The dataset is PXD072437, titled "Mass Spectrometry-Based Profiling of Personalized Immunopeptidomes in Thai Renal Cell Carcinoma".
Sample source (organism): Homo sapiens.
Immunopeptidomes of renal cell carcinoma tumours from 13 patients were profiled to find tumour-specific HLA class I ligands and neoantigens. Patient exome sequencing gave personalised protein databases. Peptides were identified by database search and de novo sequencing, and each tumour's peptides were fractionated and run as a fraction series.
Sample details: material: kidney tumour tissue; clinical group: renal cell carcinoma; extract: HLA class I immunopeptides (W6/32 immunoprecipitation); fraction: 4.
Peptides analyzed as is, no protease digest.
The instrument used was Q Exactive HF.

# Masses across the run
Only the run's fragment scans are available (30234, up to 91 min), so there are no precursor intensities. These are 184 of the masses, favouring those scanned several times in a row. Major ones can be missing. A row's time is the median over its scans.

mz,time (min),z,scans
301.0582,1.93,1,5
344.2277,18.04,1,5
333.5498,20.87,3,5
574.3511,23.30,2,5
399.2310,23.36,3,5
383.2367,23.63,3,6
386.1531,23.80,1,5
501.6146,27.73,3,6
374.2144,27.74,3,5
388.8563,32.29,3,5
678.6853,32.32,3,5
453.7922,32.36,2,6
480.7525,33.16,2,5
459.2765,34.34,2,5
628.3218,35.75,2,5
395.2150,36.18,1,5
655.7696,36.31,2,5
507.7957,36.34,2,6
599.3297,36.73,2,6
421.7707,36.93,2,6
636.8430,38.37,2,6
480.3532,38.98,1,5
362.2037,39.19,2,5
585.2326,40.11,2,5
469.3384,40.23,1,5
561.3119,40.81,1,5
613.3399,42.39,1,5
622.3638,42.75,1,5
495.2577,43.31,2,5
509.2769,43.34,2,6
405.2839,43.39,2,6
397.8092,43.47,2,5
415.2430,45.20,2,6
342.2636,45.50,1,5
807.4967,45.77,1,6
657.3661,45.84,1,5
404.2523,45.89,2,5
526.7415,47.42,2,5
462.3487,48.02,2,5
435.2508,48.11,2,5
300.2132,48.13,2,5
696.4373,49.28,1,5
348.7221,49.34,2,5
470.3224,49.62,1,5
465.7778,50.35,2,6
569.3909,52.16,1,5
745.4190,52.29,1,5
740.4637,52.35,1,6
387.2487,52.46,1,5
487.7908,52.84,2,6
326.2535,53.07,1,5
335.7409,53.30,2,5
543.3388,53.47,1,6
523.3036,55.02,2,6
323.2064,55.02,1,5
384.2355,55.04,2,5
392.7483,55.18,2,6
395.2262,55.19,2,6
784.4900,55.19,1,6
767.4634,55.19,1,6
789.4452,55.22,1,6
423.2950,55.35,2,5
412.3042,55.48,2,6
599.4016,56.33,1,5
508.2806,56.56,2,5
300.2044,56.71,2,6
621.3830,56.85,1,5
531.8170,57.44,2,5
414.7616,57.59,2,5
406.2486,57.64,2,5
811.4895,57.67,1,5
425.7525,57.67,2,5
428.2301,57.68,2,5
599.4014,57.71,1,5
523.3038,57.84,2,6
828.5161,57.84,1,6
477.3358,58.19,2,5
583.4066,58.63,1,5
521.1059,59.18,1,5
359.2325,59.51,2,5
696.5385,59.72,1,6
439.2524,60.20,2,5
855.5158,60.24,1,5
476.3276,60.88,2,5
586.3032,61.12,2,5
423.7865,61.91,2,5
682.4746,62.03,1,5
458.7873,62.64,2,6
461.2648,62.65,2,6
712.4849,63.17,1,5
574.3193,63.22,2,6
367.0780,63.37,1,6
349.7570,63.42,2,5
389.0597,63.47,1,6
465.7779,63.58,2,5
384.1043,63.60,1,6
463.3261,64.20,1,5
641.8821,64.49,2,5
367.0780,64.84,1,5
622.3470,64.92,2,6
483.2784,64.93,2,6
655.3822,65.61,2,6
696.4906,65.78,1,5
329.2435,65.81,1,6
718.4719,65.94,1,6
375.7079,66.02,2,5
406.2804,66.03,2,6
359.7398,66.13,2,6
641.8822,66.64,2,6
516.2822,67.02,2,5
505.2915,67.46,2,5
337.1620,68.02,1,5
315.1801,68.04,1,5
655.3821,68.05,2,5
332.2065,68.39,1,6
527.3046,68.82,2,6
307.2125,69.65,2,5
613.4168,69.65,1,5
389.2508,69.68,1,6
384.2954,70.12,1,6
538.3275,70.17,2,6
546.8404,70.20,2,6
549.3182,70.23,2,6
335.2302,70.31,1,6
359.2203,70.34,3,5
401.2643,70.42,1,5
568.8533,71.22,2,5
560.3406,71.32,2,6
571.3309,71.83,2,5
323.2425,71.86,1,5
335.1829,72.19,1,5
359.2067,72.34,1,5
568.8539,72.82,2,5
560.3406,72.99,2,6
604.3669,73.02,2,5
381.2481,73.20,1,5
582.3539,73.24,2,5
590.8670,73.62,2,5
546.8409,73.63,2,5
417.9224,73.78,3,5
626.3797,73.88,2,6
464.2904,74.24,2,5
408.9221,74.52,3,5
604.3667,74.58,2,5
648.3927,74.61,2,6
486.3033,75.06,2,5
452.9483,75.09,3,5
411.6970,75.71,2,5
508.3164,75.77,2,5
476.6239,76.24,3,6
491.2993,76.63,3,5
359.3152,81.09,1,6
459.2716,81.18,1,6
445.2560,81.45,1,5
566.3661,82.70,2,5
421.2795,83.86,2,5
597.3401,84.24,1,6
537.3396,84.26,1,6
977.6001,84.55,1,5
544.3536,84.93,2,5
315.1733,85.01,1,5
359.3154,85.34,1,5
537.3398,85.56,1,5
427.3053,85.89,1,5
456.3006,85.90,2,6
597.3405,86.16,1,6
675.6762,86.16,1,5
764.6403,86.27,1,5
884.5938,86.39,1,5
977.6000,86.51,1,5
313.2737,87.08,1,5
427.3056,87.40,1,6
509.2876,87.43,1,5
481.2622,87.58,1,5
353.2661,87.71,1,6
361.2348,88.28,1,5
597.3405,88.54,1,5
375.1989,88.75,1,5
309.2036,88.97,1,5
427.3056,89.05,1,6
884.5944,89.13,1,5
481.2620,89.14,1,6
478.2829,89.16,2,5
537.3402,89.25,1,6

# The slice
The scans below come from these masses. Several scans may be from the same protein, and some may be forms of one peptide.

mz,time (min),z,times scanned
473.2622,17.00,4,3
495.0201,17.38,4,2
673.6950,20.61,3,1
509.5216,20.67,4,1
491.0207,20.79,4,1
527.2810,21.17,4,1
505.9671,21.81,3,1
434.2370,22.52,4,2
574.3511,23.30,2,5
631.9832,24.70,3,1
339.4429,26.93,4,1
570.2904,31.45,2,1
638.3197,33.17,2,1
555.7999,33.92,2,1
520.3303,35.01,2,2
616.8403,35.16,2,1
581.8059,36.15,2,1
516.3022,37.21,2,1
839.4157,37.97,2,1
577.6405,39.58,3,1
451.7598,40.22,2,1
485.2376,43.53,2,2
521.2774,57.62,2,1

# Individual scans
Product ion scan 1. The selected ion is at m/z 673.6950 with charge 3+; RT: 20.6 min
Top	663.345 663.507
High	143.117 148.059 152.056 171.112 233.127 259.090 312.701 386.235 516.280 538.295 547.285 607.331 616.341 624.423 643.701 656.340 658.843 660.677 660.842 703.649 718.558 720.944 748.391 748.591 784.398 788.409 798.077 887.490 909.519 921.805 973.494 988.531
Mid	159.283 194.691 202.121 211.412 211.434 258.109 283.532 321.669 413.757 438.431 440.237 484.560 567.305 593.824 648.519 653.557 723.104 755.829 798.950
Assignments: 148.059 is y1+ +E | 788.409 is y7+ | 887.490 is y8+ +V | 988.531 is y9+ +T | 312.701 is b5++ | 386.235 is b6++ +F | 516.280 is b8++ +ME | 616.341 is b10++ +TV | 258.109 is y2-H2O+ | 259.090 is y2-NH3+ | 607.331 is b10-H2O++
Sequence: RKNPKFMETVAEKALQE, 90%
From: Clusterin (CLU, P10909)

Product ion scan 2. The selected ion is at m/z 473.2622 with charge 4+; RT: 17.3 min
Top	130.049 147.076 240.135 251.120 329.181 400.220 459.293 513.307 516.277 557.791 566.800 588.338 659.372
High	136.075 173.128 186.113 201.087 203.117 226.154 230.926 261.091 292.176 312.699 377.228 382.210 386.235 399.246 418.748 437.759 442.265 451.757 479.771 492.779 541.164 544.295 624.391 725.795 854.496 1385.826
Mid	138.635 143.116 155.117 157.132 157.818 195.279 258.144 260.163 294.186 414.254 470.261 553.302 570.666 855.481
Relative to scan 1, this peptide measures about 129.04 Da lighter. Recurring here: that scan's b5++, b6++ and b8++. Shifted by that mass: scan 1's y7+ to 659.372 (y6+ here).
Assignments: 147.076 is y1+ +Q | 260.163 is y2+ +L | 459.293 is y4+ +KA | 588.338 is y5+ +E | 659.372 is y6+ +A | 399.246 is b3+ +RKN | 624.391 is b5+ +PK | 312.699 is b5++ | 386.235 is b6++ +F | 451.757 is b7++ +M | 516.277 is b8++ +E | 566.800 is b9++ +T | 544.295 is b14+++ | 130.049 is y1-NH3+ | 442.265 is y4-NH3+ | 377.228 is b6-H2O++ | 557.791 is b9-H2O++ | 201.087 is int. AE | 226.154 is int. PK | 240.135 is int. EK-H2O | 258.144 is int. EK | 261.091 is int. ME | 329.181 is int. AEK | 400.220 is int. AEKA
Sequence: RKNPKFMETVAEKALQ, 99%
From: Clusterin (CLU, P10909)

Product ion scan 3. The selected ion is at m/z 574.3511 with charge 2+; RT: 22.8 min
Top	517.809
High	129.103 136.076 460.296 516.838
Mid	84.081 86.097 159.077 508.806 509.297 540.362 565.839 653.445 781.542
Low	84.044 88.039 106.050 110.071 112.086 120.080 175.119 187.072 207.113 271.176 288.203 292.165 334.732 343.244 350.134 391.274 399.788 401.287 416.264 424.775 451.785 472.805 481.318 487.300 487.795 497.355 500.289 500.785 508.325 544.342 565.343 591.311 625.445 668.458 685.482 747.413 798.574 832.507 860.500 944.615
Assignments: 288.203 is y2+ +RI | 401.287 is y3+ +I | 798.574 is y6+ +KIR | 399.788 is y6++ | 481.318 is y7++ +Y | 516.838 is y8++ +A | 187.072 is b2+ +DA | 350.134 is b3+ +Y | 591.311 is b5+ +KI | 747.413 is b6+ +R | 860.500 is b7+ +I | 508.806 is b8++ +R | 271.176 is y2-NH3+ | 540.362 is y4-NH3+ | 653.445 is y5-NH3+ | 781.542 is y6-NH3+ | 391.274 is y6-NH3++ | 944.615 is y7-NH3+ | 472.805 is y7-NH3++ | 508.325 is y8-NH3++ | 500.289 is b8-NH3++ | 88.039 is a1+ | 159.077 is a2+ | 832.507 is a7+ | 565.343 is prec-H2O++ | 565.839 is prec-NH3++ | 84.081 is immonium K-NH3 | 86.097 is immonium L/I | 112.086 is immonium R-NH3 | 136.076 is immonium Y
Sequence: DAYKIRIRI, 99%
From: GTP-binding protein Rit1 (RIT1, Q92963)

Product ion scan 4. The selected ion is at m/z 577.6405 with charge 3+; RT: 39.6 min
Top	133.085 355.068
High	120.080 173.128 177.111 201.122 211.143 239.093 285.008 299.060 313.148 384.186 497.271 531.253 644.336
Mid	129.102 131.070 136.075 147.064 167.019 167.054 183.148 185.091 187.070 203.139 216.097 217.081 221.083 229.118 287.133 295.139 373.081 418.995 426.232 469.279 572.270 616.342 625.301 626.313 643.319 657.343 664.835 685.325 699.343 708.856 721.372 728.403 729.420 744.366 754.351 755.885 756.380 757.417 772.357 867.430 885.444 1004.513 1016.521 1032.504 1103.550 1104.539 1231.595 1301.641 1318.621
Assignments: 203.139 is y2+ +IA | 211.143 is b2+ +IP | 426.232 is b4+ +SQ | 497.271 is b5+ +A | 644.336 is b6+ +F | 757.417 is b7+ +L | 657.343 is b12++ | 721.372 is b13++ +Q | 708.856 is y13-NH3++ | 755.885 is b14-H2O++ | 756.380 is b14-NH3++ | 183.148 is a2+ | 616.342 is a6+ | 287.133 is int. SQA | 295.139 is int. PSQ-H2O | 313.148 is int. PSQ | 384.186 is int. PSQA | 531.253 is int. PSQAF | 120.080 is immonium F
Sequence: IPSQAFLEAERAQSIA, 99%
From: SPARC-like protein 1 (SPARCL1, Q14515)

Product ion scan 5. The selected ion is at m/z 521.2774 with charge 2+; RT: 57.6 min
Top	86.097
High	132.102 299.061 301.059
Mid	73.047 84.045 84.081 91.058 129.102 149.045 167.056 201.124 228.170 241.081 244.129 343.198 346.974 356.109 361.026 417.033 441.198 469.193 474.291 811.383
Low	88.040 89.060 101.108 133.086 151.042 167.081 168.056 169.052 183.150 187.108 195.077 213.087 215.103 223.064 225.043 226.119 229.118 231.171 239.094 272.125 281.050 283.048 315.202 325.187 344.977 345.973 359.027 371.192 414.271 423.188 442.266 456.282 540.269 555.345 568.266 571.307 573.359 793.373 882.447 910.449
Assignments: 132.102 is y1+ +L | 231.171 is y2+ +V | 474.291 is y4+ +KD | 573.359 is y5+ +V | 241.081 is b2+ +[Gln->pyro-Glu]-QE | 356.109 is b3+ +D | 469.193 is b4+ +L | 568.266 is b5+ +V | 811.383 is b7+ +KD | 910.449 is b8+ +V | 456.282 is y4-H2O+ | 555.345 is y5-H2O+ | 793.373 is b7-H2O+ | 84.045 is a1+ | 213.087 is a2+ | 441.198 is a4+ | 540.269 is a5+ | 187.108 is int. DV-CO | 201.124 is int. DL-CO | 215.103 is int. DV | 228.170 is int. VK | 229.118 is int. DL | 244.129 is int. KD | 343.198 is int. VKD | 442.266 is int. VKDV | 84.081 is immonium K-NH3 | 86.097 is immonium L/I | 88.040 is immonium D | 101.108 is immonium K
Sequence: [Gln->pyro-Glu]-QEDLVKDVL, 99%
From: DNA-directed RNA polymerase II subunit RPB1 (POLR2A, P24928)

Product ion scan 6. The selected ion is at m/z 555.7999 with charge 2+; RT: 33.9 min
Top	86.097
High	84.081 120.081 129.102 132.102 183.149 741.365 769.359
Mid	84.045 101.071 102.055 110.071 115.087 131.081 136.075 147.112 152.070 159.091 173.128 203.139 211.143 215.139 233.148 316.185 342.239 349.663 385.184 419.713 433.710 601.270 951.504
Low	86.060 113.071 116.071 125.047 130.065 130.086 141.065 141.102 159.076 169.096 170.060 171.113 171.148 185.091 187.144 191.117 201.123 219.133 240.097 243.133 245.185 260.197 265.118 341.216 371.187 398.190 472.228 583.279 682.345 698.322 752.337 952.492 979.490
Assignments: 132.102 is y1+ +L | 245.185 is y2+ +L | 342.239 is y3+ +P | 472.228 is b3+ +WER | 601.270 is b4+ +E | 698.322 is b5+ +P | 349.663 is b5++ | 769.359 is b6+ +A | 385.184 is b6++ | 433.710 is b7++ +P | 979.490 is b8+ +L | 752.337 is b6-NH3+ | 741.365 is a6+ | 951.504 is a8+ | 84.045 is immonium E-H2O | 86.097 is immonium L/I | 102.055 is immonium E | 159.091 is immonium W
Sequence: WEREPAPLL, 99%
From: Nuclear receptor corepressor 1 (NCOR1, O75376)

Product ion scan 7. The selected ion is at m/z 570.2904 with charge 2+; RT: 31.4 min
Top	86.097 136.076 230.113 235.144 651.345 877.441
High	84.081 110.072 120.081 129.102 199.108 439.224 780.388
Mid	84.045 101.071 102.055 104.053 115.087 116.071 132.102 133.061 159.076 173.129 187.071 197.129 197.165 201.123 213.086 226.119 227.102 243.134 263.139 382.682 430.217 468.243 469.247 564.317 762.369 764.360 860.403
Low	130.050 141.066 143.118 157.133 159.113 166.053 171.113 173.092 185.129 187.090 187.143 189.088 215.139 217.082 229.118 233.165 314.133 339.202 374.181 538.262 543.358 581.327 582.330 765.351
Assignments: 132.102 is y1+ +L | 564.317 is y4+ +FRE | 651.345 is y5+ +S | 780.388 is y6+ +E | 877.441 is y7+ +P | 439.224 is y7++ | 263.139 is b2+ +VY | 243.134 is y2-H2O+ | 430.217 is y7-H2O++ | 235.144 is a2+ | 189.088 is int. ES-CO | 199.108 is int. PE-CO | 217.082 is int. ES | 227.102 is int. PE | 314.133 is int. PES | 84.045 is immonium E-H2O | 86.097 is immonium L/I | 102.055 is immonium E | 120.081 is immonium F | 136.076 is immonium Y
Sequence: VYPESFREL, 99%
From: CMP-N-acetylneuraminate-beta-galactosamide-alpha-2,3-sialyltransferase 1 (ST3GAL1, Q11201)

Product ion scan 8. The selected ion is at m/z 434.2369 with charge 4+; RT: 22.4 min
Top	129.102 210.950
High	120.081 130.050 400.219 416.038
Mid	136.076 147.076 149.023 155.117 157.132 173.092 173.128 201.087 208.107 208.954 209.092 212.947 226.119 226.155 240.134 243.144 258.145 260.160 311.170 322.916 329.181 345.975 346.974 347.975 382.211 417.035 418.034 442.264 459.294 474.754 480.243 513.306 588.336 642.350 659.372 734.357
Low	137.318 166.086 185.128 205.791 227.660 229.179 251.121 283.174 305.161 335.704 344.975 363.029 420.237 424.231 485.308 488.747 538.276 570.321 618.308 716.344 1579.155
Against scan 2, this peptide measures about 156.10 Da lighter. Recurring here: scan 2's y1+, y2+, y4+, y5+ and y6+. Moved by the same mass, divided by the ion's charge: that scan's b3+ to 243.144 (b2+ here), b9++ to 488.747 (b8++ here).
Assignments: 147.076 is y1+ +Q | 260.160 is y2+ +L | 459.294 is y4+ +KA | 588.336 is y5+ +E | 659.372 is y6+ +A | 243.144 is b2+ +KN | 205.791 is b5+++ +PKF | 488.747 is b8++ +MET | 538.276 is b9++ +V | 130.050 is y1-NH3+ | 442.264 is y4-NH3+ | 570.321 is y5-H2O+ | 642.350 is y6-NH3+ | 226.119 is b2-NH3+ | 480.243 is b8-NH3++ | 311.170 is int. AEK-H2O | 329.181 is int. AEK | 400.219 is int. AEKA | 734.357 is int. PKFMET | 120.081 is immonium F
Sequence: KNPKFMETVAEKALQ, 99%
From: Clusterin (CLU, P10909)

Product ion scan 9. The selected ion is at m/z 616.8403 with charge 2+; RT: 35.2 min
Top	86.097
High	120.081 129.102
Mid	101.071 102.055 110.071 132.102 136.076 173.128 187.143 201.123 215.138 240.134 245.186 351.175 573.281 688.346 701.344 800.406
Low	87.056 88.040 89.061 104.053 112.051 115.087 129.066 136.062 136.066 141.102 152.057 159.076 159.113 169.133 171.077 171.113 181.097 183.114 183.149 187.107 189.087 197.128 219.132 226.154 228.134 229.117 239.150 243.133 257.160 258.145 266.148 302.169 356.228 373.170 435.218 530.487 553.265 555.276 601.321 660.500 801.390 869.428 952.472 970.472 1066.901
Assignments: 132.102 is y1+ +L | 245.186 is y2+ +L | 258.145 is b2+ +KE | 373.170 is b3+ +D | 573.281 is b5+ +TV | 701.344 is b6+ +Q | 351.175 is b6++ | 800.406 is b7+ +V | 240.134 is b2-H2O+ | 555.276 is b5-H2O+ | 869.428 is b8-H2O+ | 435.218 is b8-H2O++ | 970.472 is b9-H2O+ | 159.113 is int. VS-CO | 171.077 is int. ST-H2O | 173.128 is int. TV-CO | 183.114 is int. TV-H2O | 187.107 is int. VS | 187.143 is int. TL-CO | 189.087 is int. ST | 197.128 is int. TL-H2O | 201.123 is int. TV | 215.138 is int. TL | 228.134 is int. VQ | 302.169 is int. STL | 86.097 is immonium L/I | 88.040 is immonium D | 101.071 is immonium Q | 102.055 is immonium E
Sequence: KEDTVQVSTLL, 98%
From: Peptidyl-prolyl cis-trans isomerase FKBP10 (FKBP10, Q96AY3)

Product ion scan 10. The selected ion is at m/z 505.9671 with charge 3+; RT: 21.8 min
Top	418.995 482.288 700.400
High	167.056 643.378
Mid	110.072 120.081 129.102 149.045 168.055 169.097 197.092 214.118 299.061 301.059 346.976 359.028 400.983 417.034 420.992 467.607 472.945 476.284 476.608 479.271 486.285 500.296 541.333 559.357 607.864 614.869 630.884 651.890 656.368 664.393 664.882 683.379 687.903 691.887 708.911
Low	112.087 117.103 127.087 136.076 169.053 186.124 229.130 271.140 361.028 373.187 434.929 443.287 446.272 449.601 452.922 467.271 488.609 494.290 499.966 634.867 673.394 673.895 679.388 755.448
Assignments: 446.272 is y4+ | 559.357 is y5+ +L | 443.287 is y8++ +IGR | 651.890 is y12++ | 434.929 is y12+++ | 708.911 is y13++ +N | 472.945 is y13+++ | 214.118 is b2+ +VN | 271.140 is b3+ +G | 479.271 is b9++ | 229.130 is y2-NH3+ | 755.448 is y7-NH3+ | 541.333 is y10-NH3++ | 614.869 is y11-NH3++ | 643.378 is y12-NH3++ | 700.400 is y13-NH3++ | 197.092 is b2-NH3+ | 186.124 is a2+ | 499.966 is prec-H2O+++ | 500.296 is prec-NH3+++ | 112.087 is immonium R-NH3 | 120.081 is immonium F
Sequence: VNGFGRIGRLVTRA, 90%
From: Glyceraldehyde-3-phosphate dehydrogenase (GAPDH, P04406)

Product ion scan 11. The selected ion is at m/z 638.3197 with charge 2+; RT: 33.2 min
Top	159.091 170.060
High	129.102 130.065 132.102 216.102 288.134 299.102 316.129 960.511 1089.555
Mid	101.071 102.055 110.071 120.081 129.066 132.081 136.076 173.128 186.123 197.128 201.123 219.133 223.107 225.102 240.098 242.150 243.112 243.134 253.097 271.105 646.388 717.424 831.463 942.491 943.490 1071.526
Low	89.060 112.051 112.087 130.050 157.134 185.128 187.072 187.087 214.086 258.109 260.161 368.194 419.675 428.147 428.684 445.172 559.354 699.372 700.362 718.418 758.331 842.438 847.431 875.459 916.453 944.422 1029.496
Assignments: 132.102 is y1+ +L | 219.133 is y2+ +S | 559.354 is y5+ +RAL | 646.388 is y6+ +S | 717.424 is y7+ +A | 831.463 is y8+ +N | 960.511 is y9+ +E | 1089.555 is y10+ +E | 316.129 is b2+ +WE | 445.172 is b3+ +E | 944.422 is b8+ | 201.123 is y2-H2O+ | 943.490 is y9-NH3+ | 428.684 is b7-NH3++ | 288.134 is a2+ | 102.055 is immonium E | 112.087 is immonium R-NH3 | 159.091 is immonium W
Sequence: WEENASRALSL, 99%
From: Midasin (MDN1, Q9NU22)

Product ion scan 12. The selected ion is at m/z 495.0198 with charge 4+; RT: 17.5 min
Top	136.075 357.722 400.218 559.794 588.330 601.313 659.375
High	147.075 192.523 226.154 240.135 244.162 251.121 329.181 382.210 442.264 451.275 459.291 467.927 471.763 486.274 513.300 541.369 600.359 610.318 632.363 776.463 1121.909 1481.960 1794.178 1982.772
Compared with scan 2, this peptide measures about 87.03 Da heavier. Recurring here: that scan's y1+, y4+, y5+ and y6+. Shifted by that mass, divided by the ion's charge: scan 2's b3+ to 486.274 (b4+ here), b8++ to 559.794 (b9++ here), b9++ to 610.318 (b10++ here).
Assignments: 147.075 is y1+ +Q | 459.291 is y4+ +KAL | 588.330 is y5+ +E | 659.375 is y6+ +A | 486.274 is b4+ | 559.794 is b9++ | 610.318 is b10++ +T | 442.264 is y4-NH3+ | 601.313 is b10-H2O++ | 329.181 is int. AEK | 400.218 is int. AEKA
Sequence: SRKNPKFMETVAEKALQ, 90%
From: Clusterin (CLU, P10909)

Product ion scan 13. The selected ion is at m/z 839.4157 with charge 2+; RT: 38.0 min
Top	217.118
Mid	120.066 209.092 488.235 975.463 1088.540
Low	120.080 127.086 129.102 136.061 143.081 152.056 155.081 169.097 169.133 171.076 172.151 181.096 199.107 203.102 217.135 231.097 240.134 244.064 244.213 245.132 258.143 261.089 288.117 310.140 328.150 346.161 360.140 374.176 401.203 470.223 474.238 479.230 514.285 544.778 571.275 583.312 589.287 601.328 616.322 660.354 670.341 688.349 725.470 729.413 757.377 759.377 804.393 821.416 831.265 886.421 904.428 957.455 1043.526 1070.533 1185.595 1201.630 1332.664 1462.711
Assignments: 120.066 is y1+ +T | 217.118 is y2+ +P | 346.161 is y3+ +E | 231.097 is b2+ +TE | 360.140 is b3+ +E | 488.235 is b4+ +K | 589.287 is b5+ +T | 688.349 is b6+ +V | 904.428 is b8+ +SE | 975.463 is b9+ +A | 1088.540 is b10+ +L | 544.778 is b10++ | 1201.630 is b11+ +L | 601.328 is b11++ | 1332.664 is b12+ +M | 199.107 is y2-H2O+ | 328.150 is y3-H2O+ | 470.223 is b4-H2O+ | 571.275 is b5-H2O+ | 670.341 is b6-H2O+ | 757.377 is b7-H2O+ | 886.421 is b8-H2O+ | 957.455 is b9-H2O+ | 479.230 is b9-H2O++ | 1070.533 is b10-H2O+ | 203.102 is a2+ | 660.354 is a6+ | 217.135 is int. LM-CO | 240.134 is int. EK-H2O | 245.132 is int. LM | 258.143 is int. EK | 261.089 is int. ME | 288.117 is int. SEA | 374.176 is int. LME | 401.203 is int. SEAL
Sequence: TEEKTVSEALLMEPT, 99%
From: SPARC-like protein 1 (SPARCL1, Q14515)

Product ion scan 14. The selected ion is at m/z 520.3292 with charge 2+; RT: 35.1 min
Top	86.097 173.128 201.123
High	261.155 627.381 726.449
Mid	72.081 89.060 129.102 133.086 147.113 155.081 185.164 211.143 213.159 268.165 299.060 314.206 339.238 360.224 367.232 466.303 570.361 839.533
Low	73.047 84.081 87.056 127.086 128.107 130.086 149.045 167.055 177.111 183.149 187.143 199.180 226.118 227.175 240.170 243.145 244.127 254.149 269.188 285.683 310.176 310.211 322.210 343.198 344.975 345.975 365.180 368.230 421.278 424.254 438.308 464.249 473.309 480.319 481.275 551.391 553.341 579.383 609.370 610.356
Assignments: 147.113 is y1+ +K | 261.155 is y2+ +N | 360.224 is y3+ +V | 473.309 is y4+ +L | 570.361 is y5+ +P | 285.683 is y5++ | 627.381 is y6+ +G | 726.449 is y7+ +V | 839.533 is y8+ +L | 201.123 is b2+ +SL | 314.206 is b3+ +L | 129.102 is y1-H2O+ | 130.086 is y1-NH3+ | 243.145 is y2-H2O+ | 244.127 is y2-NH3+ | 343.198 is y3-NH3+ | 610.356 is y6-NH3+ | 173.128 is a2+ | 127.086 is int. GP-CO | 155.081 is int. GP | 183.149 is int. PL-CO | 185.164 is int. LV-CO | 199.180 is int. LL-CO | 211.143 is int. PL | 213.159 is int. LV | 227.175 is int. LL | 254.149 is int. VGP | 268.165 is int. GPL | 310.211 is int. PLV | 367.232 is int. LVGP | 424.254 is int. PLVN | 72.081 is immonium V | 84.081 is immonium K-NH3 | 86.097 is immonium L/I | 87.056 is immonium N
Sequence: SLLVGPLVNK, 99%
From: Solute carrier family 2, facilitated glucose transporter member 5 (SLC2A5, P22732)

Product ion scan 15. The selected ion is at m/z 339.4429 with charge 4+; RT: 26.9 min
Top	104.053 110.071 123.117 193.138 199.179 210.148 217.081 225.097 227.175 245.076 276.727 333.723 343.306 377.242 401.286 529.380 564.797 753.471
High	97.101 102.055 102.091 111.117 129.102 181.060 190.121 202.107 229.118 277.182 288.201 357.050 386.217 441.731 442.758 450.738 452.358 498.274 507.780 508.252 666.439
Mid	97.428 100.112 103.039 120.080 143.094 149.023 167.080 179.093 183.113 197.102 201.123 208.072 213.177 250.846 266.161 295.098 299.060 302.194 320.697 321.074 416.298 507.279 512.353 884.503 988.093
Assignments: 288.201 is y2+ +RL | 401.286 is y3+ +L | 529.380 is y4+ +K | 666.439 is y5+ +H | 333.723 is y5++ | 753.471 is y6+ +S | 377.242 is y6++ | 884.503 is y7+ +M | 442.758 is y7++ | 507.279 is y8++ +E | 564.797 is y9++ +D | 227.175 is b2+ +IL | 512.353 is y4-NH3+ | 498.274 is y8-H2O++ | 199.179 is a2+ | 197.102 is int. SH-CO | 201.123 is int. LD-CO | 217.081 is int. DE-CO | 225.097 is int. SH | 229.118 is int. LD | 245.076 is int. DE | 266.161 is int. HK | 102.055 is immonium E | 104.053 is immonium M | 110.071 is immonium H
Sequence: ILDEMSHKLRL, 99%
From: Dihydroxyacetone phosphate acyltransferase (GNPAT, O15228)

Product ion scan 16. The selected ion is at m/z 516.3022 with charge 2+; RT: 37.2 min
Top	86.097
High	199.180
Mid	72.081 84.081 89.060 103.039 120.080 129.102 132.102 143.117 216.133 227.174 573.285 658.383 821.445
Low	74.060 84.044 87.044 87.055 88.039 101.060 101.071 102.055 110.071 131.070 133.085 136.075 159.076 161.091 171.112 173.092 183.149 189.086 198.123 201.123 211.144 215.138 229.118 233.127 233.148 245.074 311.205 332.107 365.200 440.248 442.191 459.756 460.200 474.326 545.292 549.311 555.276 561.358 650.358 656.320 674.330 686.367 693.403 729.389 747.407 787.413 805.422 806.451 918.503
Assignments: 132.102 is y1+ +L | 233.148 is y2+ +T | 474.326 is y4+ +KL | 561.358 is y5+ +S | 805.422 is y7+ +DE | 918.503 is y8+ +L | 459.756 is y8++ | 227.174 is b2+ +LL | 686.367 is b6+ | 215.138 is y2-H2O+ | 787.413 is y7-H2O+ | 199.180 is a2+ | 198.123 is int. SK-H2O | 201.123 is int. LD-CO | 216.133 is int. SK | 229.118 is int. LD | 245.074 is int. DE | 332.107 is int. DES | 460.200 is int. DESK | 74.060 is immonium T | 84.044 is immonium E-H2O | 84.081 is immonium K-NH3 | 86.097 is immonium L/I | 88.039 is immonium D | 102.055 is immonium E
Sequence: LLDESKLTL, 90% or ILSEDKLTI, 5%
Different peptides fit this precursor.
From: Band 4.1-like protein 4A (EPB41L4A, Q9HCS5)

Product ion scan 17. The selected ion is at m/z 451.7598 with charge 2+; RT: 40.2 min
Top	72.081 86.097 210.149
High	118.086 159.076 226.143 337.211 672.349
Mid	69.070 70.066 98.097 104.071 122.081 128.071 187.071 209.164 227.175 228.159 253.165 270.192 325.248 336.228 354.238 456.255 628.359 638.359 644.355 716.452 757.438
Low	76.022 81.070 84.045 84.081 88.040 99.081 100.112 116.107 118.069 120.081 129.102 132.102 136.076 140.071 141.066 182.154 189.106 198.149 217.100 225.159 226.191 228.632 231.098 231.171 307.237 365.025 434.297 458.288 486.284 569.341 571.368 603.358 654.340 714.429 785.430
Assignments: 118.086 is y1+ +V | 231.171 is y2+ +I | 603.358 is y5+ +RIC | 716.452 is y6+ +L | 187.071 is b2+ +DA | 456.255 is b4+ +LR | 228.632 is b4++ | 569.341 is b5+ +I | 672.349 is b6+ +C | 785.430 is b7+ +I | 654.340 is b6-H2O+ | 88.040 is a1+ | 159.076 is a2+ | 644.355 is a6+ | 757.438 is a7+ | 189.106 is int. IC-CO | 217.100 is int. IC | 270.192 is int. LR | 486.284 is int. LRIC | 72.081 is immonium V | 86.097 is immonium L/I
Sequence: DALRICIV, 99%
From: Proteasome subunit beta type-1 (PSMB1, P20618)

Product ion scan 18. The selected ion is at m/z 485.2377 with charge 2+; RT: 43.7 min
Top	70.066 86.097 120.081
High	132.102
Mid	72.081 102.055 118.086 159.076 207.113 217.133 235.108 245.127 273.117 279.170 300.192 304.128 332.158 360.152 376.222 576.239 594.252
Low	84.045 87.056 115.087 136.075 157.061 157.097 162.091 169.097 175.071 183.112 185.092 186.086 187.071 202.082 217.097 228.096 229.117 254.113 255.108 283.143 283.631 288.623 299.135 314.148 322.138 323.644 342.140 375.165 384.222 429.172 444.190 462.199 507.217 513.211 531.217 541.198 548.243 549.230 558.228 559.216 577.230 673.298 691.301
Assignments: 132.102 is y1+ +L | 279.170 is y2+ +F | 376.222 is y3+ +P | 235.108 is b2+ +FS | 322.138 is b3+ +S | 507.217 is b5+ +AN | 594.252 is b6+ +S | 691.301 is b7+ +P | 217.097 is b2-H2O+ | 304.128 is b3-H2O+ | 375.165 is b4-H2O+ | 576.239 is b6-H2O+ | 577.230 is b6-NH3+ | 673.298 is b7-H2O+ | 207.113 is a2+ | 157.061 is int. SS-H2O | 157.097 is int. SP-CO | 159.076 is int. SA | 175.071 is int. SS | 185.092 is int. SP | 186.086 is int. AN | 202.082 is int. NS | 217.133 is int. PF-CO | 245.127 is int. PF | 255.108 is int. SAN-H2O | 273.117 is int. SAN | 299.135 is int. NSP | 314.148 is int. SPF-H2O | 332.158 is int. SPF | 360.152 is int. SSAN | 70.066 is immonium P | 86.097 is immonium L/I | 87.056 is immonium N | 120.081 is immonium F
Sequence: FSSANSPFL, 99%
From: DNA damage-inducible transcript 4 protein (DDIT4, Q9NX09)

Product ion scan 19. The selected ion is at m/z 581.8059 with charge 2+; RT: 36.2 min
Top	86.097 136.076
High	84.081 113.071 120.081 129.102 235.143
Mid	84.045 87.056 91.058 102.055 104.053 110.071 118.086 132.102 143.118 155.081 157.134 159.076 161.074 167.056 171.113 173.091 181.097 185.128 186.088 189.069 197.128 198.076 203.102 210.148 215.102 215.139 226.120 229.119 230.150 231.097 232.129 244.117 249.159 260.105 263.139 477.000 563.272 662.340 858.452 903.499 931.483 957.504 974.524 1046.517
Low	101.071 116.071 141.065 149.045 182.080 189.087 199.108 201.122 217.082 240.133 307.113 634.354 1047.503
Assignments: 118.086 is y1+ +V | 232.129 is y2+ +N | 903.499 is y8+ | 974.524 is y9+ +A | 189.069 is b2+ +GM | 260.105 is b3+ +A | 563.272 is b5+ +FR | 662.340 is b6+ +V | 931.483 is b9+ +PTA | 215.102 is y2-NH3+ | 957.504 is y9-NH3+ | 161.074 is a2+ | 87.056 is immonium N | 104.053 is immonium M | 120.081 is immonium F
Sequence: GMAFRVPTANV, 99%
From: Glyceraldehyde-3-phosphate dehydrogenase (GAPDH, P04406)

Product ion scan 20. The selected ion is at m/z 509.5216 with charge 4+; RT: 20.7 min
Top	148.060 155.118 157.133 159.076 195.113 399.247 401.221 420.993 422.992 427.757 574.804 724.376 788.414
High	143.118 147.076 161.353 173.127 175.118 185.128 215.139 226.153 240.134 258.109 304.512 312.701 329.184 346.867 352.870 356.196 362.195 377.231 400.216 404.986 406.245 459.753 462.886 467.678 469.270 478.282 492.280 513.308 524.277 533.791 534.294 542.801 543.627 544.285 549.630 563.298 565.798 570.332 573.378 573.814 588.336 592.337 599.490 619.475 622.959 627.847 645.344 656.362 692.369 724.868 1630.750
Against scan 1, the neutral mass is about 15.99 Da heavier. Recurring here: scan 1's b5++, y1+ and y7+. Moved by the same mass, divided by the ion's charge: scan 1's b8++ to 524.277.
Assignments: 148.060 is y1+ +E | 588.336 is y5+ | 788.414 is y7+ +AE | 399.247 is b3+ +RKN | 312.701 is b5++ +PK | 459.753 is b7++ +FM[Oxidation] | 524.277 is b8++ +E | 574.804 is b9++ +T | 724.376 is b12++ +VAE | 549.630 is b14+++ +KA | 258.109 is y2-H2O+ | 570.332 is y5-H2O+ | 478.282 is b4-H2O+ | 377.231 is b6-H2O++ | 565.798 is b9-H2O++ | 329.184 is int. AEK
Sequence: RKNPKFM[Oxidation]ETVAEKALQE, 99%
From: Clusterin (CLU, P10909)

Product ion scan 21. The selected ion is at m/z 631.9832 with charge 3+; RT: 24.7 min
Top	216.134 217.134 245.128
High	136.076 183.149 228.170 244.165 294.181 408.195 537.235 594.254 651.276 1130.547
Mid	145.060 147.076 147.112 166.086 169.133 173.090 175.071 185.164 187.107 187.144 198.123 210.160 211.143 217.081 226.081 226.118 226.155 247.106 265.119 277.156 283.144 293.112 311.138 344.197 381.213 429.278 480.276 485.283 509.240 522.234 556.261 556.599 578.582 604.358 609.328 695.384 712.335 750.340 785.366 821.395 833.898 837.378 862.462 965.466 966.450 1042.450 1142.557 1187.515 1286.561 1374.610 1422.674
Assignments: 166.086 is y1+ +F | 294.181 is y2+ +K | 381.213 is y3+ +S | 480.276 is y4+ +V | 609.328 is y5+ +E | 1130.547 is y10+ | 1422.674 is y12+ +YE | 785.366 is y13++ +F | 833.898 is y14++ +P | 556.261 is y14+++ | 228.170 is b2+ +KV | 277.156 is y2-NH3+ | 210.160 is b2-H2O+ | 211.143 is b2-NH3+ | 344.197 is int. VPF | 408.195 is int. PFY | 522.234 is int. PSHAE | 537.235 is int. PFYE | 651.276 is int. PSHAEE | 136.076 is immonium Y | 556.599 is y14+++ isotope
Sequence: KVPFYEPSHAEEVSKF, 99%
From: Ectonucleotide pyrophosphatase/phosphodiesterase family member 3 (ENPP3, O14638)

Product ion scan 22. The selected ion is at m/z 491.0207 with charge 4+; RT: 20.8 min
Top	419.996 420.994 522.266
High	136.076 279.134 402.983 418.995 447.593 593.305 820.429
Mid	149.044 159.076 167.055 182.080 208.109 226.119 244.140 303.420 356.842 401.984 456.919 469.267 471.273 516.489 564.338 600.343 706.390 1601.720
Assignments: 182.080 is y1+ +Y | 279.134 is y2+ +P | 522.266 is y4+ +SR | 593.305 is y5+ +A | 706.390 is y6+ +L | 820.429 is y7+ +N | 159.076 is b2+ +TG | 456.919 is b12+++ | 136.076 is immonium Y
Sequence: TGDKVYVHLKNLASRPY, 90%
From: Ceruloplasmin (CP, P00450)

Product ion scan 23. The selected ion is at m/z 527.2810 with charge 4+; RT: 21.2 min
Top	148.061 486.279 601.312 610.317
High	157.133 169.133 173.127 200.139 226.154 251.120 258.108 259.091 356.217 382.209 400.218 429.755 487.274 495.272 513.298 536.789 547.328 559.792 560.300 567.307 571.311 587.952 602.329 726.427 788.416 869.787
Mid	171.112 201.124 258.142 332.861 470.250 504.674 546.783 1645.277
Relative to scan 1, this peptide measures about 87.03 Da heavier. The peaks in common include that scan's y1+ and y7+. Shifted by that mass, divided by the ion's charge: scan 1's b5++ to 356.217 (b6++ here), b6++ to 429.755 (b7++ here), b8++ to 559.792 (b9++ here).
Assignments: 148.061 is y1+ +E | 788.416 is y7+ | 486.279 is b4+ | 356.217 is b6++ +PK | 429.755 is b7++ +F | 495.272 is b8++ +M | 559.792 is b9++ +E | 610.317 is b10++ +T | 258.108 is y2-H2O+ | 259.091 is y2-NH3+ | 571.311 is y5-NH3+ | 601.312 is b10-H2O++ | 171.112 is int. VA | 173.127 is int. TV-CO | 200.139 is int. KA | 201.124 is int. TV | 226.154 is int. PK | 400.218 is int. AEKA
Sequence: SRKNPKFMETVAEKALQE, 90%
From: Clusterin (CLU, P10909)

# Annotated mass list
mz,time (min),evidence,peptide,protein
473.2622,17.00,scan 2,RKNPKFMETVAEKALQ,CLU
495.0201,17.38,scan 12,SRKNPKFMETVAEKALQ,CLU
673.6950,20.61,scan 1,RKNPKFMETVAEKALQE,CLU
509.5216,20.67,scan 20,RKNPKFM[Oxidation]ETVAEKALQE,CLU
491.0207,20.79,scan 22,TGDKVYVHLKNLASRPY,CP
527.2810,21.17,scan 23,SRKNPKFMETVAEKALQE,CLU
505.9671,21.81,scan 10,VNGFGRIGRLVTRA,GAPDH
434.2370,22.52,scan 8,KNPKFMETVAEKALQ,CLU
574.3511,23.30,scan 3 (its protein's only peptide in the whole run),DAYKIRIRI,RIT1 (rests on one peptide)
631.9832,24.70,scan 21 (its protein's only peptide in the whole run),KVPFYEPSHAEEVSKF,ENPP3 (rests on one peptide)
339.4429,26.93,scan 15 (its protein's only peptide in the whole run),ILDEMSHKLRL,GNPAT (rests on one peptide)
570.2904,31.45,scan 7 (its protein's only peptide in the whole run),VYPESFREL,ST3GAL1 (rests on one peptide)
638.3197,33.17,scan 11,WEENASRALSL,MDN1
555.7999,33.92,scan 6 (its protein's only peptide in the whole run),WEREPAPLL,NCOR1 (rests on one peptide)
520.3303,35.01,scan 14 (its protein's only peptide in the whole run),SLLVGPLVNK,SLC2A5 (rests on one peptide)
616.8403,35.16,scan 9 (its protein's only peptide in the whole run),KEDTVQVSTLL,FKBP10 (rests on one peptide)
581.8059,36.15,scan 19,GMAFRVPTANV,GAPDH
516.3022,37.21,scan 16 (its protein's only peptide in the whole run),LLDESKLTL,EPB41L4A (rests on one peptide)
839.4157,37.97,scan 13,TEEKTVSEALLMEPT,SPARCL1
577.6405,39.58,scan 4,IPSQAFLEAERAQSIA,SPARCL1
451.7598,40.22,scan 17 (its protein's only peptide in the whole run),DALRICIV,PSMB1 (rests on one peptide)
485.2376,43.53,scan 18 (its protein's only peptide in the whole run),FSSANSPFL,DDIT4 (rests on one peptide)
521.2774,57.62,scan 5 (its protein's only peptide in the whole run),[Gln->pyro-Glu]-QEDLVKDVL,POLR2A (rests on one peptide)

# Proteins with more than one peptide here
- Scans 1, 2, 8, 12, 20 and 23: 5 peptides of Clusterin (CLU, P10909). These scans cover residues 424-441 of its 449 residues.
- Scans 4 and 13: 2 peptides of SPARC-like protein 1 (SPARCL1, Q14515). These scans cover residues 311-325 and 363-378 of its 664 residues.
- Scans 10 and 19: 2 peptides of Glyceraldehyde-3-phosphate dehydrogenase (GAPDH, P04406). These scans cover residues 8-21 and 230-240 of its 335 residues.